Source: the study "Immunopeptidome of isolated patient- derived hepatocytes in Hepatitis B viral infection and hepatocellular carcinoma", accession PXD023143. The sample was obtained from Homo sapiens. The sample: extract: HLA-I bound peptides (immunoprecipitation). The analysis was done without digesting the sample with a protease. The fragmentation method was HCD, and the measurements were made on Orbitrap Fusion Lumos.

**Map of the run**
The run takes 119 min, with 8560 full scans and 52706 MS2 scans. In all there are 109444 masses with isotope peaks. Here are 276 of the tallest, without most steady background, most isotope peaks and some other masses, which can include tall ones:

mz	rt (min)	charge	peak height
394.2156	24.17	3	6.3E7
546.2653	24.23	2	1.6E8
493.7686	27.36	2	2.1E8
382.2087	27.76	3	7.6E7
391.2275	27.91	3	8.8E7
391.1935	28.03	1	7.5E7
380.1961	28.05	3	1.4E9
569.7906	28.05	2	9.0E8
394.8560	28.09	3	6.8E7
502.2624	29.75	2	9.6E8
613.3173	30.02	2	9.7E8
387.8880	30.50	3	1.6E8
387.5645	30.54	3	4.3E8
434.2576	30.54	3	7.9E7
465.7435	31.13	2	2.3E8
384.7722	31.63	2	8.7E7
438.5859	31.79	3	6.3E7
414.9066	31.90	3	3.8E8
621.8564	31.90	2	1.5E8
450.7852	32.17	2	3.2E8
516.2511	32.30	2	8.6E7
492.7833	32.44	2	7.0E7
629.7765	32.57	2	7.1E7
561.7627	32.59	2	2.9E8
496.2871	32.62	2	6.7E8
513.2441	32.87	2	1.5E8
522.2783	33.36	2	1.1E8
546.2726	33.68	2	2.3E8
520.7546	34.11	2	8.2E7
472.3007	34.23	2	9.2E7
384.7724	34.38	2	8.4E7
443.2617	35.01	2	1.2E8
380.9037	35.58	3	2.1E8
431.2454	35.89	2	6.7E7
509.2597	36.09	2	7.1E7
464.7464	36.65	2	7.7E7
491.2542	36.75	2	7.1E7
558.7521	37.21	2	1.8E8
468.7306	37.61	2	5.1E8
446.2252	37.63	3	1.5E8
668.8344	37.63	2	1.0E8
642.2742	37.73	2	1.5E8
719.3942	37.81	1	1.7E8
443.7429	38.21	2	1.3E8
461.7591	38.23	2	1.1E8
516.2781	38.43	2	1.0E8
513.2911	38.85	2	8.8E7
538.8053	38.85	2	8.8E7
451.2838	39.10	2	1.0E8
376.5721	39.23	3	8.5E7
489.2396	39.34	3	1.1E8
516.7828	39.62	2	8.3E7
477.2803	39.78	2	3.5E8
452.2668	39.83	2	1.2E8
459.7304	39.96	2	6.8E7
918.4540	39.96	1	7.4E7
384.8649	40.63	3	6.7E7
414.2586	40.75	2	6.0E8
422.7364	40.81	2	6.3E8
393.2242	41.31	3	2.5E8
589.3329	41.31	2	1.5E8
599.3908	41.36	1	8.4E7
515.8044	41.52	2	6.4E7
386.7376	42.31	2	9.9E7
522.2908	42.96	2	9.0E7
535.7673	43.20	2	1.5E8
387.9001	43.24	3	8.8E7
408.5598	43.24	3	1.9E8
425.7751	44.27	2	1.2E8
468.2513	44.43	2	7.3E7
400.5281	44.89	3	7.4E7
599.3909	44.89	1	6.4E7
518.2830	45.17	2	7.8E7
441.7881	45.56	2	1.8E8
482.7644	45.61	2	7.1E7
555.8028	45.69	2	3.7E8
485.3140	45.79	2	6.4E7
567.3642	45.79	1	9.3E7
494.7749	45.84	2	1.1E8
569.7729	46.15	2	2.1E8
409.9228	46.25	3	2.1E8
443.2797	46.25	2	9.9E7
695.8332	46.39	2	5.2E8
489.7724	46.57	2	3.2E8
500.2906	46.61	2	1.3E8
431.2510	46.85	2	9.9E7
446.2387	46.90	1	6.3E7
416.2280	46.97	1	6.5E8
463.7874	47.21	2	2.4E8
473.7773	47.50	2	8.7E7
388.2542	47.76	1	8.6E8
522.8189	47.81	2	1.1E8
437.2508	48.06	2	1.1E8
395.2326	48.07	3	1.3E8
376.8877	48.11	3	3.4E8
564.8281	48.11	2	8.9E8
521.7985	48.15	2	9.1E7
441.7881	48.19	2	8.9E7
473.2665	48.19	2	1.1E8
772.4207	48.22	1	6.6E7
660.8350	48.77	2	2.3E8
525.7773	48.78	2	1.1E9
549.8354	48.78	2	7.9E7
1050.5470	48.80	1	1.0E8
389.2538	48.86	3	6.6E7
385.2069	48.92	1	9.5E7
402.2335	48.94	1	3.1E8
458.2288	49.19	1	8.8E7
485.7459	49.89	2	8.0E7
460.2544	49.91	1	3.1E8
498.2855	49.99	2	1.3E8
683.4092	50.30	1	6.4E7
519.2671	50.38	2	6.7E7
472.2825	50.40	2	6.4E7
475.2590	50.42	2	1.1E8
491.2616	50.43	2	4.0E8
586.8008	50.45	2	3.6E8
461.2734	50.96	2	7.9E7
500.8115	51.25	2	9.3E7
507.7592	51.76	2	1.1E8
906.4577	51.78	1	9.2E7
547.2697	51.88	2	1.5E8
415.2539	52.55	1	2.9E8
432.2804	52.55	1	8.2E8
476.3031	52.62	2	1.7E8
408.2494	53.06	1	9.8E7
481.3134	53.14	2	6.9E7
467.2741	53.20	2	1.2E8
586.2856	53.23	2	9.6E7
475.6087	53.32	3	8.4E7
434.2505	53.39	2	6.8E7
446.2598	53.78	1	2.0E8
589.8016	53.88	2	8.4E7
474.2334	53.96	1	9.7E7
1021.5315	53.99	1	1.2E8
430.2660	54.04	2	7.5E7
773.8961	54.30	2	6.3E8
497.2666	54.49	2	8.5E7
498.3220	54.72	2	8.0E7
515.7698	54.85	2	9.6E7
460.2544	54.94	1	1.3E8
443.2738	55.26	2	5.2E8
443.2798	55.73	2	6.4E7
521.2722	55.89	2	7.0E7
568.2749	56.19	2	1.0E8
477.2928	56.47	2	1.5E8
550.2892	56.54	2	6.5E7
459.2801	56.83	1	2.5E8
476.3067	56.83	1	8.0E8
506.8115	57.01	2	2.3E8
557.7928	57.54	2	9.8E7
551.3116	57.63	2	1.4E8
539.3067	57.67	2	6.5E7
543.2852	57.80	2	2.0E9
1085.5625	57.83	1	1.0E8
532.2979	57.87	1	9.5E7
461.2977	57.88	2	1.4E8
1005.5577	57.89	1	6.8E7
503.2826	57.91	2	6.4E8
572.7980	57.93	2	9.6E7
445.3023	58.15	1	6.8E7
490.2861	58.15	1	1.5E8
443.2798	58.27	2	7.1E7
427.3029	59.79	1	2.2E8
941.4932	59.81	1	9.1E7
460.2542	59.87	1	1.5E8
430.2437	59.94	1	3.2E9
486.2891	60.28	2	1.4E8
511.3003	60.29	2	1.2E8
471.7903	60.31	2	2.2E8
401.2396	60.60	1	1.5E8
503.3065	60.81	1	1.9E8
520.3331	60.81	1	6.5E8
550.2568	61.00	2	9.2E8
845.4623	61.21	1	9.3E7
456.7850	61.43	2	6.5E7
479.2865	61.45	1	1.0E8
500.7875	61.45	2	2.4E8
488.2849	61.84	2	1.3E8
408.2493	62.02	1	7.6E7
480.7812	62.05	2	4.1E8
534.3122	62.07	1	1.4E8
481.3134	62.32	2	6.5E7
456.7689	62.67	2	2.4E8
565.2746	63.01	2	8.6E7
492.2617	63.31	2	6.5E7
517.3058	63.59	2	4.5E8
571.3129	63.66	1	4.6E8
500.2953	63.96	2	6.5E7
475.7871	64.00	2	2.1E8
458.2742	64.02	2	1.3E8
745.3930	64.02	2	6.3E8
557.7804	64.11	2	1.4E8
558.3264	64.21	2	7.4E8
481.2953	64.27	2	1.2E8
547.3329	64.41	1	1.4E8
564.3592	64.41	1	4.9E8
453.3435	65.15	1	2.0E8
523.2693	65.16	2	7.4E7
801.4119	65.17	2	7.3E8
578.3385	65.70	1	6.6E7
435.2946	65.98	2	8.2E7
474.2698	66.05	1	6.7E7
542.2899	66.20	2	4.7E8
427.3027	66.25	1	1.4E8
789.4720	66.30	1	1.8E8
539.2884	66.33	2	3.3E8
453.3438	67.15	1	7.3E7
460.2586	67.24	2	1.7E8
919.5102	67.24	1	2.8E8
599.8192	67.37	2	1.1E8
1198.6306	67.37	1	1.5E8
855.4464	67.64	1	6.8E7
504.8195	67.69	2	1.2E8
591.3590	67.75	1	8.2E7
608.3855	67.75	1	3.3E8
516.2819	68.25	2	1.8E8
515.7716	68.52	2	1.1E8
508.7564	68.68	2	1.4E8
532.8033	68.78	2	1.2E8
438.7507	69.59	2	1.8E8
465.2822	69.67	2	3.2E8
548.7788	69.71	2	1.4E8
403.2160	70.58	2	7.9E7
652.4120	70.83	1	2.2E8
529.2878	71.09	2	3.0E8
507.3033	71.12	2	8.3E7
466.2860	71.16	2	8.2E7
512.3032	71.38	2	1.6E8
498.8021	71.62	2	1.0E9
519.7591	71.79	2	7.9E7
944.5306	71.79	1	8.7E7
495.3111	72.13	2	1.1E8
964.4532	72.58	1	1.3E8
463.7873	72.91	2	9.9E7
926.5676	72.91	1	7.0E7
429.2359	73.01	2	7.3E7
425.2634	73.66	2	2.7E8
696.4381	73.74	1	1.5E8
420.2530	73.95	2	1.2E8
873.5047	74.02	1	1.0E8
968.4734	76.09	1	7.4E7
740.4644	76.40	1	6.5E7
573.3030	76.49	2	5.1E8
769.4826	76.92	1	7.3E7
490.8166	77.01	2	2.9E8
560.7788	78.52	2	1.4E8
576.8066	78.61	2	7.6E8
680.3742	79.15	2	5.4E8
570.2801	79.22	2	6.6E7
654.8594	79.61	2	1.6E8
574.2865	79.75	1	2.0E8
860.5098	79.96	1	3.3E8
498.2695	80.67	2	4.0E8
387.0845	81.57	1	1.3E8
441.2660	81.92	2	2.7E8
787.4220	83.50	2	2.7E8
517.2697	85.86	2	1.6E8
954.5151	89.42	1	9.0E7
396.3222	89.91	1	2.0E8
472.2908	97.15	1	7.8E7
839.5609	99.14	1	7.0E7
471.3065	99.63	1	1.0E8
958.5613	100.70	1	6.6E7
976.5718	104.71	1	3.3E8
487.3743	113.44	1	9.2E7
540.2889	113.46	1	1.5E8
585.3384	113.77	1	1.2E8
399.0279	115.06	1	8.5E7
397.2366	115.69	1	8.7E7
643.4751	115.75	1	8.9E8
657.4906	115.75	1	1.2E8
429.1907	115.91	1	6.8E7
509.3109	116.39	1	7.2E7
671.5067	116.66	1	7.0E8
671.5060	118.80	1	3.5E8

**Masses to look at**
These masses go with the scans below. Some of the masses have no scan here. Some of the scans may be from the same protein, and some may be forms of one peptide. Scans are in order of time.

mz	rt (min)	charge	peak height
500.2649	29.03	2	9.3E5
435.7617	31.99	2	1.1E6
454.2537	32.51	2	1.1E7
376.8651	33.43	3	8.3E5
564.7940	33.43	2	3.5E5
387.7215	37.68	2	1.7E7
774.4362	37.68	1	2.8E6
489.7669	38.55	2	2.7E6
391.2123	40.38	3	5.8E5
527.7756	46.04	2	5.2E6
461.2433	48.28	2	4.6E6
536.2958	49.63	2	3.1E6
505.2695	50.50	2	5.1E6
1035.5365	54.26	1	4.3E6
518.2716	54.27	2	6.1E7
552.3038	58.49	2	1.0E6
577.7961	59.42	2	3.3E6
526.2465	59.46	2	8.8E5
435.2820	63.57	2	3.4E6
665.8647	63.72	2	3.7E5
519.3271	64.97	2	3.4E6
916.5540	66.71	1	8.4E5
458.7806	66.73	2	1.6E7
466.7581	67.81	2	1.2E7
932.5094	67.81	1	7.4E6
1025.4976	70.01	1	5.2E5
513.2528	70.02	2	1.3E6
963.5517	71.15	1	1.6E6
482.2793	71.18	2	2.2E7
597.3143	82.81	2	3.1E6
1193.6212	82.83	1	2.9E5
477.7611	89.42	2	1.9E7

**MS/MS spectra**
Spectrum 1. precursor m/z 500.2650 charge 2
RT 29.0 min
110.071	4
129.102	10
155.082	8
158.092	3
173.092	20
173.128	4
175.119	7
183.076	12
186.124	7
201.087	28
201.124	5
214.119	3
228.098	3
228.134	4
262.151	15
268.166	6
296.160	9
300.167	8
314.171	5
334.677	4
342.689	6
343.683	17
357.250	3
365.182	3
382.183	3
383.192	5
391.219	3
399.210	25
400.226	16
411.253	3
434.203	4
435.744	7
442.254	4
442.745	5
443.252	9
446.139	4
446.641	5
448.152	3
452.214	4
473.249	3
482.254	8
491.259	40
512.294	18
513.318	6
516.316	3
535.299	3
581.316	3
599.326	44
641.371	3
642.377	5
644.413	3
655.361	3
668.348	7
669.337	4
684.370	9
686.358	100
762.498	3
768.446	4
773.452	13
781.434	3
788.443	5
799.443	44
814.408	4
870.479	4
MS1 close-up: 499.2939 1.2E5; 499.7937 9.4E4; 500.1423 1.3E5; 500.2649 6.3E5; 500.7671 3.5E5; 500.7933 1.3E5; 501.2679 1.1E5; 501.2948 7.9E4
Explained peaks:
* 175.119 = y1
* 262.151 = y2
* 399.210 = y3
* 512.294 = y4
* 599.326 = y5
* 300.167 = y5++
* 686.358 = y6
* 343.683 = y6++
* 799.443 = y7
* 400.226 = y7++
* 870.479 = y8
* 435.744 = y8++
* 201.087 = b2
* 314.171 = b3
* 158.092 = y1-NH3
* 382.183 = y3-NH3
* 581.316 = y5-H2O
* 668.348 = y6-H2O
* 669.337 = y6-NH3
* 334.677 = y6-H2O++
* 781.434 = y7-H2O
* 391.219 = y7-H2O++
* 183.076 = b2-H2O
* 296.160 = b3-H2O
* 383.192 = b4-H2O
* 173.092 = a2
* 491.259 = prec-H2O++
* 173.128 = int. LS-CO
* 201.124 = int. LS
* 110.071 = Imm-H
Call: EALSSLHSR
Match probability: 99%
From: Adenylate cyclase type 4 (ADCY4, Q8NFM4)

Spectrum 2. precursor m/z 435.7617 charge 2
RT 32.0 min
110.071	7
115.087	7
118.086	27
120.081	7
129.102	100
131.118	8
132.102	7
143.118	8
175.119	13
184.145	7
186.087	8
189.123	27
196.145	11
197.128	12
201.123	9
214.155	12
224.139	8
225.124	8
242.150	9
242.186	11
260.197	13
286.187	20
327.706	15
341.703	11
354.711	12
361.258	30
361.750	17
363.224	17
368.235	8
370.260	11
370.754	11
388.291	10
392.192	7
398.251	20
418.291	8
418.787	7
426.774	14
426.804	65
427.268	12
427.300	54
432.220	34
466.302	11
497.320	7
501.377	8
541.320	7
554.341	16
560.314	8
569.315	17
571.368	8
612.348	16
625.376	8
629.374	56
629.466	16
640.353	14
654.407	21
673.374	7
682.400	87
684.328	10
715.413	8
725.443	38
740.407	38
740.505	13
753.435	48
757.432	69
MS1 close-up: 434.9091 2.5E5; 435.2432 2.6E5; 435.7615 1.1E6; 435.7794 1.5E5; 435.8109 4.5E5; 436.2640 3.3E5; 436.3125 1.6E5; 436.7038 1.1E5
Explained peaks:
* 118.086 = y1
* 189.123 = y2
* 629.374 = y6
* 757.432 = y7
* 242.150 = b2
* 398.251 = b3
* 497.320 = b4
* 554.341 = b5
* 682.400 = b6
* 341.703 = b6++
* 753.435 = b7
* 612.348 = y6-NH3
* 740.407 = y7-NH3
* 224.139 = b2-H2O
* 225.124 = b2-NH3
* 214.155 = a2
* 370.260 = a3
* 654.407 = a6
* 725.443 = a7
Call: IQRVGQAV
Match probability: 99%
From: Alpha-catulin (CTNNAL1, Q9UBT7)

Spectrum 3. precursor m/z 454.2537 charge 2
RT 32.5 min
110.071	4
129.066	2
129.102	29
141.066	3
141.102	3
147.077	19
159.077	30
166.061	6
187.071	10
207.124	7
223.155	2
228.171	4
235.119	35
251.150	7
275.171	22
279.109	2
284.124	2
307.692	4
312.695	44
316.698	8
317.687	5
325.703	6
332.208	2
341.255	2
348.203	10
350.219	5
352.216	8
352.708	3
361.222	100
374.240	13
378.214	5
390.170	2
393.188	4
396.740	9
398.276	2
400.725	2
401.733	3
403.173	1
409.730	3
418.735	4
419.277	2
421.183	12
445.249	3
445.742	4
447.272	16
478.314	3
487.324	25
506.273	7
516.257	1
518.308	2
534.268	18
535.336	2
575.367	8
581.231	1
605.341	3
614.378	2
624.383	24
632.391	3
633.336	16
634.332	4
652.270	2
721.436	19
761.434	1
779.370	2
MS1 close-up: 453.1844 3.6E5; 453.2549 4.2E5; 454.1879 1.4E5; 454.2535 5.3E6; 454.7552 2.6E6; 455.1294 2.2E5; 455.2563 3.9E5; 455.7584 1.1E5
Explained peaks:
* 147.077 = y2
* 275.171 = y3
* 374.240 = y4
* 487.324 = y5
* 624.383 = y6
* 312.695 = y6++
* 721.436 = y7
* 361.222 = y7++
* 396.740 = y8++
* 187.071 = b2
* 284.124 = b3
* 421.183 = b4
* 534.268 = b5
* 633.336 = b6
* 761.434 = b7
* 409.730 = b8++
* 129.066 = y2-H2O
* 352.708 = y7-NH3++
* 403.173 = b4-H2O
* 516.257 = b5-H2O
* 400.725 = b8-H2O++
* 159.077 = a2
* 393.188 = a4
* 506.273 = a5
* 605.341 = a6
* 445.249 = prec-H2O++
* 445.742 = prec-NH3++
* 207.124 = int. PH-CO
* 223.155 = int. HL-CO
* 228.171 = int. VK
* 235.119 = int. PH
* 251.150 = int. HL
* 341.255 = int. LVK
* 348.203 = int. PHL
* 350.219 = int. HLV
* 398.276 = int. LVKG
* 447.272 = int. PHLV
* 478.314 = int. HLVK
* 575.367 = int. PHLVK
* 632.391 = int. PHLVKG
* 110.071 = Imm-H
Call: DAPHLVKGA
Match probability: 99%
From: Ribosomal protein S6 kinase alpha-3 (RPS6KA3, P51812)

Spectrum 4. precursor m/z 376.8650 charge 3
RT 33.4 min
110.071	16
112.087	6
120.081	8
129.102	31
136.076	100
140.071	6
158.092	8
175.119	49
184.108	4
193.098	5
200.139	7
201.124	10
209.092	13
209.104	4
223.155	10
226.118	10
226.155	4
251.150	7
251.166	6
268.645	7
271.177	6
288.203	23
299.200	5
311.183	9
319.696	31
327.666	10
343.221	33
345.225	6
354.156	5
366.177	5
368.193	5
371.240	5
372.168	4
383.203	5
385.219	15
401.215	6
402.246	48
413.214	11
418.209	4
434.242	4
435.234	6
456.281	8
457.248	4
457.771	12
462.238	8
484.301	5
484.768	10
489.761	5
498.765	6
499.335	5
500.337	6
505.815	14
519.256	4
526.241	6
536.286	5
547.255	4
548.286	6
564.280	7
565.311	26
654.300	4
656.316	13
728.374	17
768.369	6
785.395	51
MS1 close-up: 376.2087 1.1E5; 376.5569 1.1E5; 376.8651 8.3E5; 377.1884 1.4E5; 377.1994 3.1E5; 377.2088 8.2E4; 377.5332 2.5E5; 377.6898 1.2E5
Explained peaks:
* 175.119 = y1
* 288.203 = y2
* 402.246 = y3
* 565.311 = y4
* 728.374 = y5
* 785.395 = y6
* 457.248 = y7++
* 401.215 = b4
* 564.280 = b5
* 158.092 = y1-NH3
* 271.177 = y2-NH3
* 385.219 = y3-NH3
* 548.286 = y4-NH3
* 768.369 = y6-NH3
* 383.203 = b4-H2O
* 547.255 = b5-NH3
* 536.286 = a5
* 112.087 = Imm-R-NH3
* 136.076 = Imm-Y
Call: TNKGYYNLR
Match probability: 99%
From: Diacylglycerol kinase epsilon (DGKE, P52429)

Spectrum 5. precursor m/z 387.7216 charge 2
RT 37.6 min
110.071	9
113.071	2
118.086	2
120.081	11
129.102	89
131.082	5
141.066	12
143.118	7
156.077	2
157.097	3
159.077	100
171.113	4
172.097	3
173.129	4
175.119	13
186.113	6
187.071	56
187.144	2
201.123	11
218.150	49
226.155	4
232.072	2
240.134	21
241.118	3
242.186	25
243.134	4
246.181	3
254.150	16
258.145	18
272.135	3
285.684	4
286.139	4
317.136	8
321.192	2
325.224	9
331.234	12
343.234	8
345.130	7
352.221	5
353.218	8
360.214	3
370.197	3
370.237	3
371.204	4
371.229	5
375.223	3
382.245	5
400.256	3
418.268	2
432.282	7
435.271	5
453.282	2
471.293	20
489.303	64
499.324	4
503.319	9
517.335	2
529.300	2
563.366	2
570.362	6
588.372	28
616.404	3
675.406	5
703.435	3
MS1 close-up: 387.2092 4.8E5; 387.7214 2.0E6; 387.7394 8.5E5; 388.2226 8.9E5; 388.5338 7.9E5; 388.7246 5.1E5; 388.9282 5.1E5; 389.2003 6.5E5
Explained peaks:
* 218.150 = y2
* 331.234 = y3
* 432.282 = y4
* 489.303 = y5
* 588.372 = y6
* 187.071 = b2
* 286.139 = b3
* 201.123 = y2-NH3
* 471.293 = y5-H2O
* 570.362 = y6-H2O
* 285.684 = y6-H2O++
* 159.077 = a2
* 258.145 = a3
* 129.102 = int. VG-CO
* 143.118 = int. AV-CO
* 157.097 = int. VG
* 171.113 = int. AV
* 242.186 = int. LK
* 325.224 = int. TLK-H2O
* 343.234 = int. TLK
* 371.229 = int. VGTL
* 400.256 = int. GTLK
Call: DAVGTLKA
Match probability: 99%
From: Lysine-specific demethylase 3B (KDM3B, Q7LBC6)

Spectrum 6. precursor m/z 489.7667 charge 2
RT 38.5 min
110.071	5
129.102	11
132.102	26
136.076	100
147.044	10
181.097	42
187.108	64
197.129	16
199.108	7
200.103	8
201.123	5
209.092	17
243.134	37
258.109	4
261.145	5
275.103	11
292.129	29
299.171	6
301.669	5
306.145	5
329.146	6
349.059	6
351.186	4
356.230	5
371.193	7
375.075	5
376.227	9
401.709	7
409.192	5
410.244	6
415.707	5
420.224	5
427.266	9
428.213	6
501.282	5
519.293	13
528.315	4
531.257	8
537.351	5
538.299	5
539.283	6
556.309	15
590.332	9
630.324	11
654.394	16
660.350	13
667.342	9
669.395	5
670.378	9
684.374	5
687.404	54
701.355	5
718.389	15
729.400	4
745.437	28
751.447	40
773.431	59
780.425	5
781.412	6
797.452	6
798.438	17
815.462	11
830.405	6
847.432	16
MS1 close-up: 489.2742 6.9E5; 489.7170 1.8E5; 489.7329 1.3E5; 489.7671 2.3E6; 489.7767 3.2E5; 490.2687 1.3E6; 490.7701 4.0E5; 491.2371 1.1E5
Explained peaks:
* 132.102 = y1
* 261.145 = y2
* 687.404 = y6
* 815.462 = y7
* 292.129 = b2
* 420.224 = b3
* 519.293 = b4
* 590.332 = b5
* 718.389 = b6
* 847.432 = b7
* 243.134 = y2-H2O
* 371.193 = y3-H2O
* 669.395 = y6-H2O
* 670.378 = y6-NH3
* 797.452 = y7-H2O
* 798.438 = y7-NH3
* 275.103 = b2-NH3
* 501.282 = b4-H2O
* 701.355 = b6-NH3
* 351.186 = b6-NH3++
* 830.405 = b7-NH3
* 415.707 = b7-NH3++
* 200.103 = int. AQ
* 258.109 = int. QE
* 299.171 = int. VAQ
* 329.146 = int. AQE
* 356.230 = int. QKV
* 427.266 = int. QKVA
* 428.213 = int. VAQE
* 136.076 = Imm-Y
Call: YQKVAQEI
Match probability: 99%
From: Engulfment and cell motility protein 1 (ELMO1, Q92556)

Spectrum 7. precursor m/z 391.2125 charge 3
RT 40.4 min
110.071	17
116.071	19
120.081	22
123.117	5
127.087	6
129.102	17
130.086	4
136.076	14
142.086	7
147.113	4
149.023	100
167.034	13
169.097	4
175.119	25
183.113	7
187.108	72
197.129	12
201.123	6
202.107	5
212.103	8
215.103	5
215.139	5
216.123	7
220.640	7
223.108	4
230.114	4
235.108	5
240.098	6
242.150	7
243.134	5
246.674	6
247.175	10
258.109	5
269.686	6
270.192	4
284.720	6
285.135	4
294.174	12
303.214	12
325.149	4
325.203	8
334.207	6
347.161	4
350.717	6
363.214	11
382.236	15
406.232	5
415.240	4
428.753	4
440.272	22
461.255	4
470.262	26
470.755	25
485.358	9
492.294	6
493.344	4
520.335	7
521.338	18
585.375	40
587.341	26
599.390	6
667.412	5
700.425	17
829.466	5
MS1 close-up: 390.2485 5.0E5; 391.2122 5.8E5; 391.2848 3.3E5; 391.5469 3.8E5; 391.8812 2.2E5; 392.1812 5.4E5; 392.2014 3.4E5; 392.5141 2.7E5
Explained peaks:
* 175.119 = y1
* 303.214 = y2
* 440.272 = y3
* 220.640 = y3++
* 587.341 = y4
* 294.174 = y4++
* 700.425 = y5
* 350.717 = y5++
* 829.466 = y6
* 415.240 = y6++
* 215.103 = b2
* 406.232 = y6-H2O++
* 470.262 = y7-H2O++
* 470.755 = y7-NH3++
* 325.149 = b3-H2O
* 187.108 = a2
* 215.139 = int. EI-CO
* 230.114 = int. QE-CO
* 240.098 = int. QE-H2O
* 243.134 = int. EI
* 258.109 = int. QE
* 285.135 = int. FH
* 110.071 = Imm-H
* 120.081 = Imm-F
Call: DVQEIFHKR
Match probability: 99%
From: Probable guanine nucleotide exchange factor MCF2L2 (MCF2L2, Q86YR7)

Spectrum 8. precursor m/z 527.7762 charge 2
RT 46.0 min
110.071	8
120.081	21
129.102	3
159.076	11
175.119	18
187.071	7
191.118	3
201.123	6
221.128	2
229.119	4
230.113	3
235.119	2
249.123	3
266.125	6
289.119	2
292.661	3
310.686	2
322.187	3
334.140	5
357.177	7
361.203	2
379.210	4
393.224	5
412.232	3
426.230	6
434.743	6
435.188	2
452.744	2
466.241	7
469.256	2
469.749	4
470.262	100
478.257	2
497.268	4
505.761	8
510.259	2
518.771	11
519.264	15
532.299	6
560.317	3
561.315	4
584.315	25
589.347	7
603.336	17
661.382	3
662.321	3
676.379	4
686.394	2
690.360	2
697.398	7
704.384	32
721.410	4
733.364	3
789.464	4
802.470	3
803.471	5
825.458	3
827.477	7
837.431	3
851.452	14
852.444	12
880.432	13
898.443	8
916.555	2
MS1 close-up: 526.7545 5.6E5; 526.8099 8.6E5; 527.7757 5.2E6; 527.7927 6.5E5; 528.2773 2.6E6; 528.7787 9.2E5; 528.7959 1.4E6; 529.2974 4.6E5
Explained peaks:
* 175.119 = y1
* 322.187 = y2
* 393.224 = y3
* 310.686 = y5++
* 721.410 = y6
* 434.743 = y7++
* 470.262 = y8++
* 187.071 = b2
* 334.140 = b3
* 435.188 = b4
* 662.321 = b6
* 733.364 = b7
* 880.432 = b8
* 532.299 = y4-NH3
* 603.336 = y5-NH3
* 704.384 = y6-NH3
* 851.452 = y7-NH3
* 426.230 = y7-NH3++
* 159.076 = a2
* 518.771 = prec-H2O++
* 519.264 = prec-NH3++
* 221.128 = int. FT-CO
* 249.123 = int. FT
* 120.081 = Imm-F
Call: DAFTARAFR
Match probability: 99%
From: Phenazine biosynthesis-like domain-containing protein (PBLD, P30039)

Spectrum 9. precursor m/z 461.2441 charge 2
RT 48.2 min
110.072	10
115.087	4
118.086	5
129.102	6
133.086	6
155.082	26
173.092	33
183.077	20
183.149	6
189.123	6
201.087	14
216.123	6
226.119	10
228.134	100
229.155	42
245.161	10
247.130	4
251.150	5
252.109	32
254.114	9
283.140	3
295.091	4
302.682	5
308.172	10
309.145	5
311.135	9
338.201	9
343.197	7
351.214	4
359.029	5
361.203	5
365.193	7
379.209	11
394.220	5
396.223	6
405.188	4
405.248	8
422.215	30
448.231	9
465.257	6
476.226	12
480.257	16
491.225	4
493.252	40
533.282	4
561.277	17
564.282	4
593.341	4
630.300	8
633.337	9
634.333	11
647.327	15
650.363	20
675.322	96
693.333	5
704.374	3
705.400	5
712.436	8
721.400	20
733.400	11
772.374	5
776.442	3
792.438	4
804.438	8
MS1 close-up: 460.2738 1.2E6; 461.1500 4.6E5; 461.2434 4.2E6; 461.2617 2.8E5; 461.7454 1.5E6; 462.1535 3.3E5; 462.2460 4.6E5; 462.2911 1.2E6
Explained peaks:
* 229.155 = y2
* 343.197 = y3
* 480.257 = y4
* 593.341 = y5
* 650.363 = y6
* 721.400 = y7
* 361.203 = y7++
* 792.438 = y8
* 201.087 = b2
* 693.333 = b7
* 633.337 = y6-NH3
* 704.374 = y7-NH3
* 183.077 = b2-H2O
* 254.114 = b3-H2O
* 311.135 = b4-H2O
* 561.277 = b6-H2O
* 675.322 = b7-H2O
* 772.374 = b8-H2O
* 173.092 = a2
* 251.150 = int. IH
* 252.109 = int. HN
* 308.172 = int. GIH
* 365.193 = int. IHN
* 379.209 = int. AGIH
* 422.215 = int. GIHN
* 110.072 = Imm-H
Call: EAAGIHNPL
Match probability: 99%
From: WASH complex subunit 5 (WASHC5, Q12768)

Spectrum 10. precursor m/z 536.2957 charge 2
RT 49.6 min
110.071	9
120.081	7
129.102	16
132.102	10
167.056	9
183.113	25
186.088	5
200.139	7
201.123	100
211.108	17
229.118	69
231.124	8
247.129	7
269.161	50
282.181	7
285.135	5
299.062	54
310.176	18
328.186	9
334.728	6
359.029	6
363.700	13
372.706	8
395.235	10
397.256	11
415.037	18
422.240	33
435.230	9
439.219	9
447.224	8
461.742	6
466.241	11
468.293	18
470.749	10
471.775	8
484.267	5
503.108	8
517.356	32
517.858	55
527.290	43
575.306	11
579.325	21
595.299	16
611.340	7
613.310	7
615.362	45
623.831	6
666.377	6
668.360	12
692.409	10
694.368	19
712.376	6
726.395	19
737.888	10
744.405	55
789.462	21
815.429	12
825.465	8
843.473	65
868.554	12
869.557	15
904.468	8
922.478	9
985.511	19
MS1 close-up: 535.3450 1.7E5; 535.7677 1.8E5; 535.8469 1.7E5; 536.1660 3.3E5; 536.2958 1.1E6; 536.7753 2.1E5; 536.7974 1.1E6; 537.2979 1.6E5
Explained peaks:
* 132.102 = y1
* 269.161 = y2
* 397.256 = y3
* 468.293 = y4
* 615.362 = y5
* 744.405 = y6
* 372.706 = y6++
* 843.473 = y7
* 422.240 = y7++
* 471.775 = y8++
* 229.118 = b2
* 328.186 = b3
* 470.749 = b8++
* 726.395 = y6-H2O
* 363.700 = y6-H2O++
* 825.465 = y7-H2O
* 211.108 = b2-H2O
* 310.176 = b3-H2O
* 439.219 = b4-H2O
* 922.478 = b8-H2O
* 461.742 = b8-H2O++
* 201.123 = a2
* 527.290 = prec-H2O++
* 200.139 = int. AK
* 447.224 = int. VEFA
* 484.267 = int. FAKH
* 110.071 = Imm-H
* 120.081 = Imm-F
Call: EVVEFAKHI
Match probability: 99%
From: Nuclear receptor subfamily 1 group D member 1 (NR1D1, P20393)

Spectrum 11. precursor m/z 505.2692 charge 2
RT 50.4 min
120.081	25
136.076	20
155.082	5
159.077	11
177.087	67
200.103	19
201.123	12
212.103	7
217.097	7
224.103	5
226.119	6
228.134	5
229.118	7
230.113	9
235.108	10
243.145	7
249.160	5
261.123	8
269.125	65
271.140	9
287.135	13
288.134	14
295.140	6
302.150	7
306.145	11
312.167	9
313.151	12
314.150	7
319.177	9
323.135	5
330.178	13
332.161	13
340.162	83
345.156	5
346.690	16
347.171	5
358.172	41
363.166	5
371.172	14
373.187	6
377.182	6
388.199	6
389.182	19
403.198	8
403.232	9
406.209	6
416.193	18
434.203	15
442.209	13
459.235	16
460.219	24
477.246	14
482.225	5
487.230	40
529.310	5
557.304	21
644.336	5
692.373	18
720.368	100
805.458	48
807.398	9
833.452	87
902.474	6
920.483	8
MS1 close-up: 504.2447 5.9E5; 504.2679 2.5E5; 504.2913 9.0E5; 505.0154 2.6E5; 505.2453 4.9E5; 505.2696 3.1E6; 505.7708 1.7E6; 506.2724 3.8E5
Explained peaks:
* 177.087 = y2
* 159.077 = b2
* 557.304 = b5
* 720.368 = b6
* 833.452 = b7
* 920.483 = b8
* 902.474 = b8-H2O
* 529.310 = a5
* 692.373 = a6
* 805.458 = a7
* 136.076 = Imm-Y
Call: SARELYLSA
Match probability: 85%
From: Immediate early response gene 2 protein (IER2, Q9BTL4)

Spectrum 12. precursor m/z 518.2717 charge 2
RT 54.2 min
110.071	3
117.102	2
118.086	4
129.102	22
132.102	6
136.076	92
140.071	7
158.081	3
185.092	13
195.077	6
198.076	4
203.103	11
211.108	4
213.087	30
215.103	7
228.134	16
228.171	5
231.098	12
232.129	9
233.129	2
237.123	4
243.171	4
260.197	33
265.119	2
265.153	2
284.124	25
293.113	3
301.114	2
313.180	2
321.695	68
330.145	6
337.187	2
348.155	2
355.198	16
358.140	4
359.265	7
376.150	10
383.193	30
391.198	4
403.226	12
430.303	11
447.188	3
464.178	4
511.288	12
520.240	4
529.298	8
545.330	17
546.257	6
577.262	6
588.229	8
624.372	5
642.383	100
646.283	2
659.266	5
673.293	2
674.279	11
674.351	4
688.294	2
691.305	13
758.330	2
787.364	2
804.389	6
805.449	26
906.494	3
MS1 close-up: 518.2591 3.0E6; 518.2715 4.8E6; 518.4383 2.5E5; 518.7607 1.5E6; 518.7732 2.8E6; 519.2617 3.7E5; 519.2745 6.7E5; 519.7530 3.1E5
Explained peaks:
* 132.102 = y1
* 260.197 = y2
* 359.265 = y3
* 430.303 = y4
* 545.330 = y5
* 642.383 = y6
* 321.695 = y6++
* 805.449 = y7
* 403.226 = y7++
* 906.494 = y8
* 231.098 = b2
* 243.171 = y2-NH3
* 624.372 = y6-H2O
* 313.180 = y6-NH3++
* 213.087 = b2-H2O
* 376.150 = b3-H2O
* 588.229 = b5-H2O
* 659.266 = b6-H2O
* 758.330 = b7-H2O
* 203.103 = a2
* 228.171 = int. VK
* 237.123 = int. TY-CO
* 265.119 = int. TY
* 284.124 = int. PDA
* 383.193 = int. PDAV
* 447.188 = int. YPDA
* 511.288 = int. PDAVK
* 136.076 = Imm-Y
Call: ETYPDAVKI
Match probability: 99%
From: Non-structural maintenance of chromosomes element 1 homolog (NSMCE1, Q8WV22)

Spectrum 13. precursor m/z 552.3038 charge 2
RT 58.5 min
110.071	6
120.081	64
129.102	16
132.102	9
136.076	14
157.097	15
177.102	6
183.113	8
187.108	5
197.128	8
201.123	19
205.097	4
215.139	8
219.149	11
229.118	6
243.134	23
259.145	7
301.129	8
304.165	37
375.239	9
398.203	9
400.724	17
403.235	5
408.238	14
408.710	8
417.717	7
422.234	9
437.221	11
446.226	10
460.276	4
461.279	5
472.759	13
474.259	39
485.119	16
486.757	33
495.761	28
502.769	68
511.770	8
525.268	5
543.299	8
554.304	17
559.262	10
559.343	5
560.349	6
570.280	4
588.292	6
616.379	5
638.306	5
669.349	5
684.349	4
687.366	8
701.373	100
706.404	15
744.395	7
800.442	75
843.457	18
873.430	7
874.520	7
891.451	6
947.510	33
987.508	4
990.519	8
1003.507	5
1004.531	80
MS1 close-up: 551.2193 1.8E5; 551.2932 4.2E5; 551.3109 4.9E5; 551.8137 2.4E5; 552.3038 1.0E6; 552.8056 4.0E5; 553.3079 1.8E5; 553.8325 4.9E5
Explained peaks:
* 132.102 = y1
* 398.203 = y3
* 554.304 = y4
* 701.373 = y5
* 800.442 = y6
* 400.724 = y6++
* 947.510 = y7
* 474.259 = y7++
* 1004.531 = y8
* 502.769 = y8++
* 157.097 = b2
* 304.165 = b3
* 403.235 = b4
* 706.404 = b6
* 843.457 = b7
* 422.234 = b7++
* 486.757 = b8++
* 243.134 = y2-H2O
* 684.349 = y5-NH3
* 987.508 = y8-NH3
* 129.102 = a2
* 375.239 = a4
* 543.299 = prec-H2O++
* 177.102 = int. GF-CO
* 205.097 = int. GF
* 570.280 = int. FRHE
* 110.071 = Imm-H
* 120.081 = Imm-F
Call: VGFVFRHEI
Match probability: 99%
From: Tetraspanin-6 (TSPAN6, O43657)

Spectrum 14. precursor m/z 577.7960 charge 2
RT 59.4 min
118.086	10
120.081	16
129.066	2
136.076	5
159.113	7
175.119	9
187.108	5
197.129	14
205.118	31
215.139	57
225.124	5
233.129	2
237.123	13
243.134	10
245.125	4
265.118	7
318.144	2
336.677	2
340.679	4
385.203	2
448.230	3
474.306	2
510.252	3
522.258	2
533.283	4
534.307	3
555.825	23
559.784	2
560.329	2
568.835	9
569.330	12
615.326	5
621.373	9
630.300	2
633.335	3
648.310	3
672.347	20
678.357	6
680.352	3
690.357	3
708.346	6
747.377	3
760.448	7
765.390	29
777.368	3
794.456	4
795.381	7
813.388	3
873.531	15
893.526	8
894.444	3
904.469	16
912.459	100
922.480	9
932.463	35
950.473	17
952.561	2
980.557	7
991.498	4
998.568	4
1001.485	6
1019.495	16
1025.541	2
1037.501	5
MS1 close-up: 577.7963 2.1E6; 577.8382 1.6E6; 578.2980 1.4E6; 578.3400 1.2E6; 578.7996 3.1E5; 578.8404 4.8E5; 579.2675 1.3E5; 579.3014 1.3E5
Explained peaks:
* 118.086 = y1
* 205.118 = y2
* 522.258 = y5
* 678.357 = y6
* 765.390 = y7
* 912.459 = y8
* 1025.541 = y9
* 243.134 = b2
* 633.335 = b5
* 690.357 = b6
* 950.473 = b8
* 1037.501 = b9
* 187.108 = y2-H2O
* 747.377 = y7-H2O
* 894.444 = y8-H2O
* 225.124 = b2-H2O
* 615.326 = b5-H2O
* 672.347 = b6-H2O
* 336.677 = b6-H2O++
* 385.203 = b7-H2O++
* 932.463 = b8-H2O
* 1019.495 = b9-H2O
* 510.252 = b9-H2O++
* 215.139 = a2
* 922.480 = a8
* 318.144 = int. GPY
* 448.230 = int. FSRG
* 120.081 = Imm-F
* 136.076 = Imm-Y
Call: EIFSRGPYSV
Match probability: 99%
From: Lysine-specific demethylase 3B (KDM3B, Q7LBC6)

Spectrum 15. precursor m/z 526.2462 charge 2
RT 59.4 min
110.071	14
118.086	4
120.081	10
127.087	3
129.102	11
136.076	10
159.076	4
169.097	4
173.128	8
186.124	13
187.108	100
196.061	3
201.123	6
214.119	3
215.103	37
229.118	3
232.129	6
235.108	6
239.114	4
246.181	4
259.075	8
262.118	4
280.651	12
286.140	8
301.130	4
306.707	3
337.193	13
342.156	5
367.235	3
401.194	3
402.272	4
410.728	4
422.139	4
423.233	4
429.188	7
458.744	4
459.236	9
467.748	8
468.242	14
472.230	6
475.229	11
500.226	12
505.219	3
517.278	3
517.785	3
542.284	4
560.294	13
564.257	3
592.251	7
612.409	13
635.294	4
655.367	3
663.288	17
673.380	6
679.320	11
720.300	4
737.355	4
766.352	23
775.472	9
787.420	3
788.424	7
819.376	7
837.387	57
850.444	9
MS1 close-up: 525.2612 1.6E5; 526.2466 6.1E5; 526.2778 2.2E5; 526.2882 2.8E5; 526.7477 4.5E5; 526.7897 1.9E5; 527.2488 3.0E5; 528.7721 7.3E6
Explained peaks:
* 118.086 = y1
* 475.229 = y4
* 679.320 = y6
* 766.352 = y7
* 837.387 = y8
* 215.103 = b2
* 286.140 = b3
* 819.376 = y8-H2O
* 187.108 = a2
* 159.076 = int. AS
* 301.130 = int. HY
* 342.156 = int. GFH
* 429.188 = int. SGFH
* 505.219 = int. GFHY
* 110.071 = Imm-H
* 120.081 = Imm-F
* 136.076 = Imm-Y
Call: DVASGFHYGV
Match probability: 99%
From: Nuclear receptor subfamily 1 group D member 1 (NR1D1, P20393) (or a close relative)

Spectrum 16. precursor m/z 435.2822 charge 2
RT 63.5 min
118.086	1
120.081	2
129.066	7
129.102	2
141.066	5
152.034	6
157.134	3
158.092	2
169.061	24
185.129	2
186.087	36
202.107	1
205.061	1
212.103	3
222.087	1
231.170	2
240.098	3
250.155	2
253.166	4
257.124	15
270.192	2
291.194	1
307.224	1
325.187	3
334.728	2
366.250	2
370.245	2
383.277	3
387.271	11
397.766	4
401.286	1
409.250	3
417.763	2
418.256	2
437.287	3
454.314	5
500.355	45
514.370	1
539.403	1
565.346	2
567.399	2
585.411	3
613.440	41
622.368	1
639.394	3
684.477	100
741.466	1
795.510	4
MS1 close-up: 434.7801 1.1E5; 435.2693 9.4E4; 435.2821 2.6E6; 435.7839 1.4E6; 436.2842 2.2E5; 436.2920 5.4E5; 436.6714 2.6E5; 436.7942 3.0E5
Explained peaks:
* 118.086 = y1
* 231.170 = y2
* 387.271 = y3
* 500.355 = y4
* 613.440 = y5
* 307.224 = y5++
* 684.477 = y6
* 186.087 = b2
* 257.124 = b3
* 639.394 = b6
* 370.245 = y3-NH3
* 795.510 = y7-NH3
* 169.061 = b2-NH3
* 240.098 = b3-NH3
* 622.368 = b6-NH3
* 158.092 = a2
* 157.134 = int. AI-CO
* 185.129 = int. AI
* 270.192 = int. LR
* 383.277 = int. ILR
* 454.314 = int. AILR
Call: GQAILRIV
Match probability: 80%
Competing matches: GQALLRLV, 15%
I/L variants: identical fragment masses.
From: WASH complex subunit 5 (WASHC5, Q12768) (or a close relative)

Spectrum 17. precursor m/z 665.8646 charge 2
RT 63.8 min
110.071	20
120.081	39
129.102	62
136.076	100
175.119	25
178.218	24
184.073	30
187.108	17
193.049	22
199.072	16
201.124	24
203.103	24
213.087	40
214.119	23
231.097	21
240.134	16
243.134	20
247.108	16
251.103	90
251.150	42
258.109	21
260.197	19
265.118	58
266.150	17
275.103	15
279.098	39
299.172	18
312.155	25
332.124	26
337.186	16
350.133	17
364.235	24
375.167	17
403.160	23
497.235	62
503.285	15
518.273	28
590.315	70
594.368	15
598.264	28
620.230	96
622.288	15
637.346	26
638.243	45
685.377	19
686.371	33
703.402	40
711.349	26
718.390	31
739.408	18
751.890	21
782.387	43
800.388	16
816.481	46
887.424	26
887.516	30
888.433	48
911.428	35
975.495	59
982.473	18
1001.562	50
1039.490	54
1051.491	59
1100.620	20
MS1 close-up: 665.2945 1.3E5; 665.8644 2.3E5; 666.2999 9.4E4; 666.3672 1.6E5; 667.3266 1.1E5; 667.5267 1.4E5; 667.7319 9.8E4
Explained peaks:
* 260.197 = y2
* 503.285 = y4
* 590.315 = y5
* 703.402 = y6
* 816.481 = y7
* 887.516 = y8
* 1001.562 = y9
* 1100.620 = y10
* 231.097 = b2
* 686.371 = y6-NH3
* 213.087 = b2-H2O
* 312.155 = b3-H2O
* 497.235 = b5-H2O
* 203.103 = a2
* 299.172 = int. NAL
Call: ETVNALISDQKL
Match probability: 99%
From: Lysine-specific demethylase 3B (KDM3B, Q7LBC6)

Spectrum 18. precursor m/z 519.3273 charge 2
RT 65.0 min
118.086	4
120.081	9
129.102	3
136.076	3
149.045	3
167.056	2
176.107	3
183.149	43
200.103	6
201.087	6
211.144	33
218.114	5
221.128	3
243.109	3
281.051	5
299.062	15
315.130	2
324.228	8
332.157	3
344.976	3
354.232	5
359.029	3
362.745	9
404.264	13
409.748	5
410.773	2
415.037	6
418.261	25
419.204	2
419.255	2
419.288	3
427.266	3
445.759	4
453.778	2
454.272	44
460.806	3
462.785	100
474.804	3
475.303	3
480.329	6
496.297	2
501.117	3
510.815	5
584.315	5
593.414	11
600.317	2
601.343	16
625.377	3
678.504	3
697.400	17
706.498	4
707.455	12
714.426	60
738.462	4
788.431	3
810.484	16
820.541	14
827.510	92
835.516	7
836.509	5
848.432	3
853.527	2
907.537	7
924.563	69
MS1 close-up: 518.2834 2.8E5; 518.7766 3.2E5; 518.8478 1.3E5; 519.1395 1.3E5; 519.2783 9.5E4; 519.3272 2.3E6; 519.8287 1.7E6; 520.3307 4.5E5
Explained peaks:
* 218.114 = y2
* 332.157 = y3
* 601.343 = y5
* 714.426 = y6
* 827.510 = y7
* 924.563 = y8
* 462.785 = y8++
* 211.144 = b2
* 324.228 = b3
* 593.414 = b5
* 706.498 = b6
* 820.541 = b7
* 410.773 = b7++
* 474.804 = b8++
* 200.103 = y2-H2O
* 201.087 = y2-NH3
* 315.130 = y3-NH3
* 584.315 = y5-NH3
* 697.400 = y6-NH3
* 810.484 = y7-NH3
* 907.537 = y8-NH3
* 454.272 = y8-NH3++
* 183.149 = a2
* 678.504 = a6
* 510.815 = prec-NH3++
* 243.109 = int. NQ
* 480.329 = int. PLLR
* 707.455 = int. PLLRIN
* 475.303 = b8++ M+1
Call: LPLLRINQA
Match probability: 99%
From: WASH complex subunit 5 (WASHC5, Q12768)

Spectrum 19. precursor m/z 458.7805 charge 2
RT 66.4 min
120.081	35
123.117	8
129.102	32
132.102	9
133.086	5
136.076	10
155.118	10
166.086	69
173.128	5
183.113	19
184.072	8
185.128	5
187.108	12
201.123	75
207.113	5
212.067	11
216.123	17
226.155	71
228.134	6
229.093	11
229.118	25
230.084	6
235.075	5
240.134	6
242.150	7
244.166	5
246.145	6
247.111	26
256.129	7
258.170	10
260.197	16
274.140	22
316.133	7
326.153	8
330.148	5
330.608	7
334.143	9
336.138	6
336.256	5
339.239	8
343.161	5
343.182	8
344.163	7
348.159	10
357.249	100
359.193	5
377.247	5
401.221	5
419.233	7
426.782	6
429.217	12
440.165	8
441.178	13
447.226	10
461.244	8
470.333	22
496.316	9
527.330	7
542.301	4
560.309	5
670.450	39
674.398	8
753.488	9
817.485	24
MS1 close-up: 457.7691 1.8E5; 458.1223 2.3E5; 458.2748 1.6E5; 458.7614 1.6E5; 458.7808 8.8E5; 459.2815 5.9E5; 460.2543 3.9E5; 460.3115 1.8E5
Explained peaks:
* 132.102 = y1
* 260.197 = y2
* 357.249 = y3
* 470.333 = y4
* 670.450 = y6
* 817.485 = y7
* 247.111 = b2
* 334.143 = b3
* 447.226 = b4
* 560.309 = b5
* 339.239 = y3-H2O
* 753.488 = y7-CH4SO
* 183.113 = b2-CH4SO
* 316.133 = b3-H2O
* 429.217 = b4-H2O
* 496.316 = b5-CH4SO
* 542.301 = b5-H2O
* 419.233 = a4
* 426.782 = prec-CH4SO++
* 330.148 = int. M[Oxidation]SI-H2O
* 348.159 = int. M[Oxidation]SI
* 461.244 = int. M[Oxidation]SIL
Call: VM[Oxidation]SILPKI
Match probability: 99%
From: Serine incorporator 1 (SERINC1, Q9NRX5)

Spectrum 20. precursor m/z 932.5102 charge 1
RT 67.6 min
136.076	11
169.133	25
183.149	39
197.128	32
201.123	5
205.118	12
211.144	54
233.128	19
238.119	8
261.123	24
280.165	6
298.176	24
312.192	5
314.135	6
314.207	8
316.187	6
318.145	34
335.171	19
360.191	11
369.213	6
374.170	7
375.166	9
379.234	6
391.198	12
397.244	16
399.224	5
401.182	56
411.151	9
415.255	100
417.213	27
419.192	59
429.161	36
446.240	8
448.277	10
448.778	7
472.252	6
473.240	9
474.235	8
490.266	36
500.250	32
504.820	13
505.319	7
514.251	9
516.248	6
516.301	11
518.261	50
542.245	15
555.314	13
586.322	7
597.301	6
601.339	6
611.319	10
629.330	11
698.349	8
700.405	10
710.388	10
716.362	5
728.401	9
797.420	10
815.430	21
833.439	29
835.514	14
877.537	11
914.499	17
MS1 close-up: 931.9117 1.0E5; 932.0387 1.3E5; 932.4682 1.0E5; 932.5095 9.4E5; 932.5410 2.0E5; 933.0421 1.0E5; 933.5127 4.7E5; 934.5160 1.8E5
Explained peaks:
* 205.118 = y2
* 415.255 = y4
* 516.301 = y5
* 833.439 = y8
* 197.128 = b2
* 360.191 = b3
* 417.213 = b4
* 518.261 = b5
* 728.401 = b7
* 815.430 = b8
* 397.244 = y4-H2O
* 555.314 = y6-H2O
* 500.250 = b5-H2O
* 597.301 = b6-H2O
* 710.388 = b7-H2O
* 797.420 = b8-H2O
* 169.133 = a2
* 490.266 = a5
* 700.405 = a7
* 914.499 = prec-H2O
* 280.165 = int. PLS-H2O
* 298.176 = int. PLS
* 312.192 = int. TPL
* 318.145 = int. PYG
* 369.213 = int. GTPL
* 399.224 = int. TPLS
* 419.192 = int. PYGT
* 516.248 = int. PYGTP
* 629.330 = int. PYGTPL
* 136.076 = Imm-Y
Call: VPYGTPLSV
Match probability: 99%
From: Cholinesterase (BCHE, P06276)

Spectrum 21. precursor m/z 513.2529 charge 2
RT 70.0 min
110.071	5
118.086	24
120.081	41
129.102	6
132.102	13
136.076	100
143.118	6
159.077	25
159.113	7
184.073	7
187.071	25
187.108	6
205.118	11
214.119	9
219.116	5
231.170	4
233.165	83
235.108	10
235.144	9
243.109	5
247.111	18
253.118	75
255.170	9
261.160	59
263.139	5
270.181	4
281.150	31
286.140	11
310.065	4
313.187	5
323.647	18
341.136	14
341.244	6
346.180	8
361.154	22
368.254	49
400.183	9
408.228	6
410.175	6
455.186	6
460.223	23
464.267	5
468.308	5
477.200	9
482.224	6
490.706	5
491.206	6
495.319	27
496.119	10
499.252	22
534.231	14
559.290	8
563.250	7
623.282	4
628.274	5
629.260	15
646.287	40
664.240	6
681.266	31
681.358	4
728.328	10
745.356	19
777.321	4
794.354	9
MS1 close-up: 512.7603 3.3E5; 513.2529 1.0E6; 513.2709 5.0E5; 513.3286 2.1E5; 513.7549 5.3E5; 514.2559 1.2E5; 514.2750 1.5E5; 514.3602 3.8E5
Explained peaks:
* 118.086 = y1
* 281.150 = y2
* 187.071 = b2
* 286.140 = b3
* 400.183 = b4
* 499.252 = b5
* 646.287 = b6
* 745.356 = b7
* 263.139 = y2-H2O
* 482.224 = b5-NH3
* 628.274 = b6-H2O
* 629.260 = b6-NH3
* 681.358 = b7-CH4SO
* 728.328 = b7-NH3
* 159.077 = a2
* 313.187 = int. VNV
* 346.180 = int. VM[Oxidation]V
* 361.154 = int. NVM[Oxidation]
* 410.175 = int. M[Oxidation]VY
* 460.223 = int. VNVM[Oxidation]
* 136.076 = Imm-Y
Call: DAVNVM[Oxidation]VYV
Match probability: 99%
From: Lysine-specific demethylase 3B (KDM3B, Q7LBC6)

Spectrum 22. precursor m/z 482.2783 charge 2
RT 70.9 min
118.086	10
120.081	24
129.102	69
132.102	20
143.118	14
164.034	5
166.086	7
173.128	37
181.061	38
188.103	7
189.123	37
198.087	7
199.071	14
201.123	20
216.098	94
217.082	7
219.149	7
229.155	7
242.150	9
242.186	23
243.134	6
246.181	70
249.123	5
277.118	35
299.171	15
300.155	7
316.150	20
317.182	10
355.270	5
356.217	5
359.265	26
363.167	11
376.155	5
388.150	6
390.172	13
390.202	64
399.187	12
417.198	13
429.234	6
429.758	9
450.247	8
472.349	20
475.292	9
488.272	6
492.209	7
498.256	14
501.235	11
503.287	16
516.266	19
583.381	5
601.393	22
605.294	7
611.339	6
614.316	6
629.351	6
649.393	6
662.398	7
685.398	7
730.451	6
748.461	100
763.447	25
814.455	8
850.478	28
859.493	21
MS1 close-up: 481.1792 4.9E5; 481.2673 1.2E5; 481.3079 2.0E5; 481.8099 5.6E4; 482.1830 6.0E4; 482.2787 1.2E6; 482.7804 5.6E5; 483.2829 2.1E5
Explained peaks:
* 118.086 = y1
* 246.181 = y2
* 359.265 = y3
* 472.349 = y4
* 601.393 = y5
* 748.461 = y6
* 216.098 = b2
* 363.167 = b3
* 492.209 = b4
* 605.294 = b5
* 229.155 = y2-NH3
* 583.381 = y5-H2O
* 730.451 = y6-H2O
* 859.493 = y7-NH3
* 429.758 = y7-H2O++
* 198.087 = b2-H2O
* 199.071 = b2-NH3
* 188.103 = a2
* 355.270 = int. LLK
* 356.217 = int. ELL
* 390.202 = int. FEL
* 503.287 = int. FELL
* 120.081 = Imm-F
Call: SQFELLKV
Match probability: 99%
From: Ribosomal protein S6 kinase alpha-3 (RPS6KA3, P51812) (or a close relative)

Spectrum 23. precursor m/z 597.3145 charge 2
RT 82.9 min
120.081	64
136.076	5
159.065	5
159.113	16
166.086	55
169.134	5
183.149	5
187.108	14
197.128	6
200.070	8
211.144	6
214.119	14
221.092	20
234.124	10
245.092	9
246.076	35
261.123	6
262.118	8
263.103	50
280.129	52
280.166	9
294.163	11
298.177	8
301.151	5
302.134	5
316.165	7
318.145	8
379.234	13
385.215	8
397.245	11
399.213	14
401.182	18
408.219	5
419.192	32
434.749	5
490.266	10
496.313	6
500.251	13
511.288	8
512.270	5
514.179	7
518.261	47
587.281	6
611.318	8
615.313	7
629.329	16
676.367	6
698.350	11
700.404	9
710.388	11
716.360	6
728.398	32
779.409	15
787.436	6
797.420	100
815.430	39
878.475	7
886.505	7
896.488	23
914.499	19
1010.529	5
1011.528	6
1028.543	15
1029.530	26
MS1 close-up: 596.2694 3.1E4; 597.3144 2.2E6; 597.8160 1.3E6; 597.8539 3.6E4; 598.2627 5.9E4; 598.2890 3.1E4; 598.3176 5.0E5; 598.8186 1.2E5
Relative to scan 20, the neutral mass is about 261.11 Da heavier. The peaks in common include that scan's b2, b5, b7 and b8. Shifted by that mass: that scan's y4 to 676.367 (y6 here).
Explained peaks:
* 166.086 = y1
* 280.129 = y2
* 676.367 = y6
* 197.128 = b2
* 518.261 = b5
* 615.313 = b6
* 728.398 = b7
* 815.430 = b8
* 914.499 = b9
* 1028.543 = b10
* 262.118 = y2-H2O
* 263.103 = y2-NH3
* 500.251 = b5-H2O
* 710.388 = b7-H2O
* 797.420 = b8-H2O
* 896.488 = b9-H2O
* 1010.529 = b10-H2O
* 169.134 = a2
* 490.266 = a5
* 700.404 = a7
* 787.436 = a8
* 886.505 = a9
* 159.113 = int. SV-CO
* 183.149 = int. PL-CO
* 187.108 = int. SV
* 211.144 = int. PL
* 214.119 = int. VN
* 221.092 = int. YG
* 261.123 = int. PY
* 280.166 = int. PLS-H2O
* 298.177 = int. PLS
* 301.151 = int. SVN
* 318.145 = int. PYG
* 397.245 = int. PLSV
* 419.192 = int. PYGT
* 511.288 = int. PLSVN
* 629.329 = int. PYGTPL
* 120.081 = Imm-F
* 136.076 = Imm-Y
* 1011.528 = b10-H2O M+1
Call: VPYGTPLSVNF
Match probability: 95%
From: Cholinesterase (BCHE, P06276)

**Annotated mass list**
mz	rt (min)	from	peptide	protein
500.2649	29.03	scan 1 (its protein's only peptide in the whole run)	EALSSLHSR	ADCY4 (rests on one peptide)
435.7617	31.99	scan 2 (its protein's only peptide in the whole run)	IQRVGQAV	CTNNAL1 (rests on one peptide)
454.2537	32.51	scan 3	DAPHLVKGA	RPS6KA3
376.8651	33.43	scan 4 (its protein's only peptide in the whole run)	TNKGYYNLR	DGKE (rests on one peptide)
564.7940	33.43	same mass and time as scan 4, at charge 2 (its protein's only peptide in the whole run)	TNKGYYNLR	DGKE (rests on one peptide)
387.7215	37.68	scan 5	DAVGTLKA	KDM3B
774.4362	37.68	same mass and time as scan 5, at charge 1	DAVGTLKA	KDM3B
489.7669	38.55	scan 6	YQKVAQEI	ELMO1
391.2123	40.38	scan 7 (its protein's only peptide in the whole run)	DVQEIFHKR	MCF2L2 (rests on one peptide)
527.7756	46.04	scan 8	DAFTARAFR	PBLD
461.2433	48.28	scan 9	EAAGIHNPL	WASHC5
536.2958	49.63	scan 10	EVVEFAKHI	NR1D1
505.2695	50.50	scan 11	SARELYLSA	IER2
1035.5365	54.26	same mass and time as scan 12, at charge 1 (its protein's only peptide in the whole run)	ETYPDAVKI	NSMCE1 (rests on one peptide)
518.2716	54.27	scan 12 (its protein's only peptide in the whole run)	ETYPDAVKI	NSMCE1 (rests on one peptide)
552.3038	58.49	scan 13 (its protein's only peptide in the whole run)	VGFVFRHEI	TSPAN6 (rests on one peptide)
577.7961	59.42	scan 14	EIFSRGPYSV	KDM3B
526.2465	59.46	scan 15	DVASGFHYGV	NR1D1 (or a close relative)
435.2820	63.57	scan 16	GQAILRIV (I or L uncertain)	WASHC5 (or a close relative)
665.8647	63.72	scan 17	ETVNALISDQKL	KDM3B
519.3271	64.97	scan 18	LPLLRINQA	WASHC5
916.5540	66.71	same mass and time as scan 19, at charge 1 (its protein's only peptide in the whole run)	VM[Oxidation]SILPKI	SERINC1 (rests on one peptide)
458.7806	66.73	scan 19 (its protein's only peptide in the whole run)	VM[Oxidation]SILPKI	SERINC1 (rests on one peptide)
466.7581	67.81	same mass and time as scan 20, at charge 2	VPYGTPLSV	BCHE
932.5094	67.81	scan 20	VPYGTPLSV	BCHE
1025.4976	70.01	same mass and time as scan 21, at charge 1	DAVNVM[Oxidation]VYV	KDM3B
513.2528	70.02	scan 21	DAVNVM[Oxidation]VYV	KDM3B
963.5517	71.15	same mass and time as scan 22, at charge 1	SQFELLKV	RPS6KA3 (or a close relative)
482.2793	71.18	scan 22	SQFELLKV	RPS6KA3 (or a close relative)
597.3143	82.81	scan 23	VPYGTPLSVNF	BCHE
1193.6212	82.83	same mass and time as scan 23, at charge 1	VPYGTPLSVNF	BCHE
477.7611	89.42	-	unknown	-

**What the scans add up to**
- Scans 3 and 22: 2 peptides of Ribosomal protein S6 kinase alpha-3 (RPS6KA3, P51812). These scans cover residues 66-73 and 694-702 of its 740 residues. 1 of the peptides could also come from a close relative.
- Scans 5, 14, 17 and 21: 4 peptides of Lysine-specific demethylase 3B (KDM3B, Q7LBC6). These scans cover residues 176-187, 189-198, 1565-1573 and 1746-1753 of its 1761 residues.
- Scans 9, 16 and 18: 3 peptides of WASH complex subunit 5 (WASHC5, Q12768). These scans cover residues 12-19, 595-603 and 1018-1026 of its 1159 residues. 1 of the peptides could also come from a close relative.
- Scans 10 and 15: 2 peptides of Nuclear receptor subfamily 1 group D member 1 (NR1D1, P20393). These scans cover residues 137-146 and 449-457 of its 614 residues. 1 of the peptides could also come from a close relative.
- Scans 20 and 23: 2 peptides of Cholinesterase (BCHE, P06276). These scans cover residues 308-318 of its 602 residues.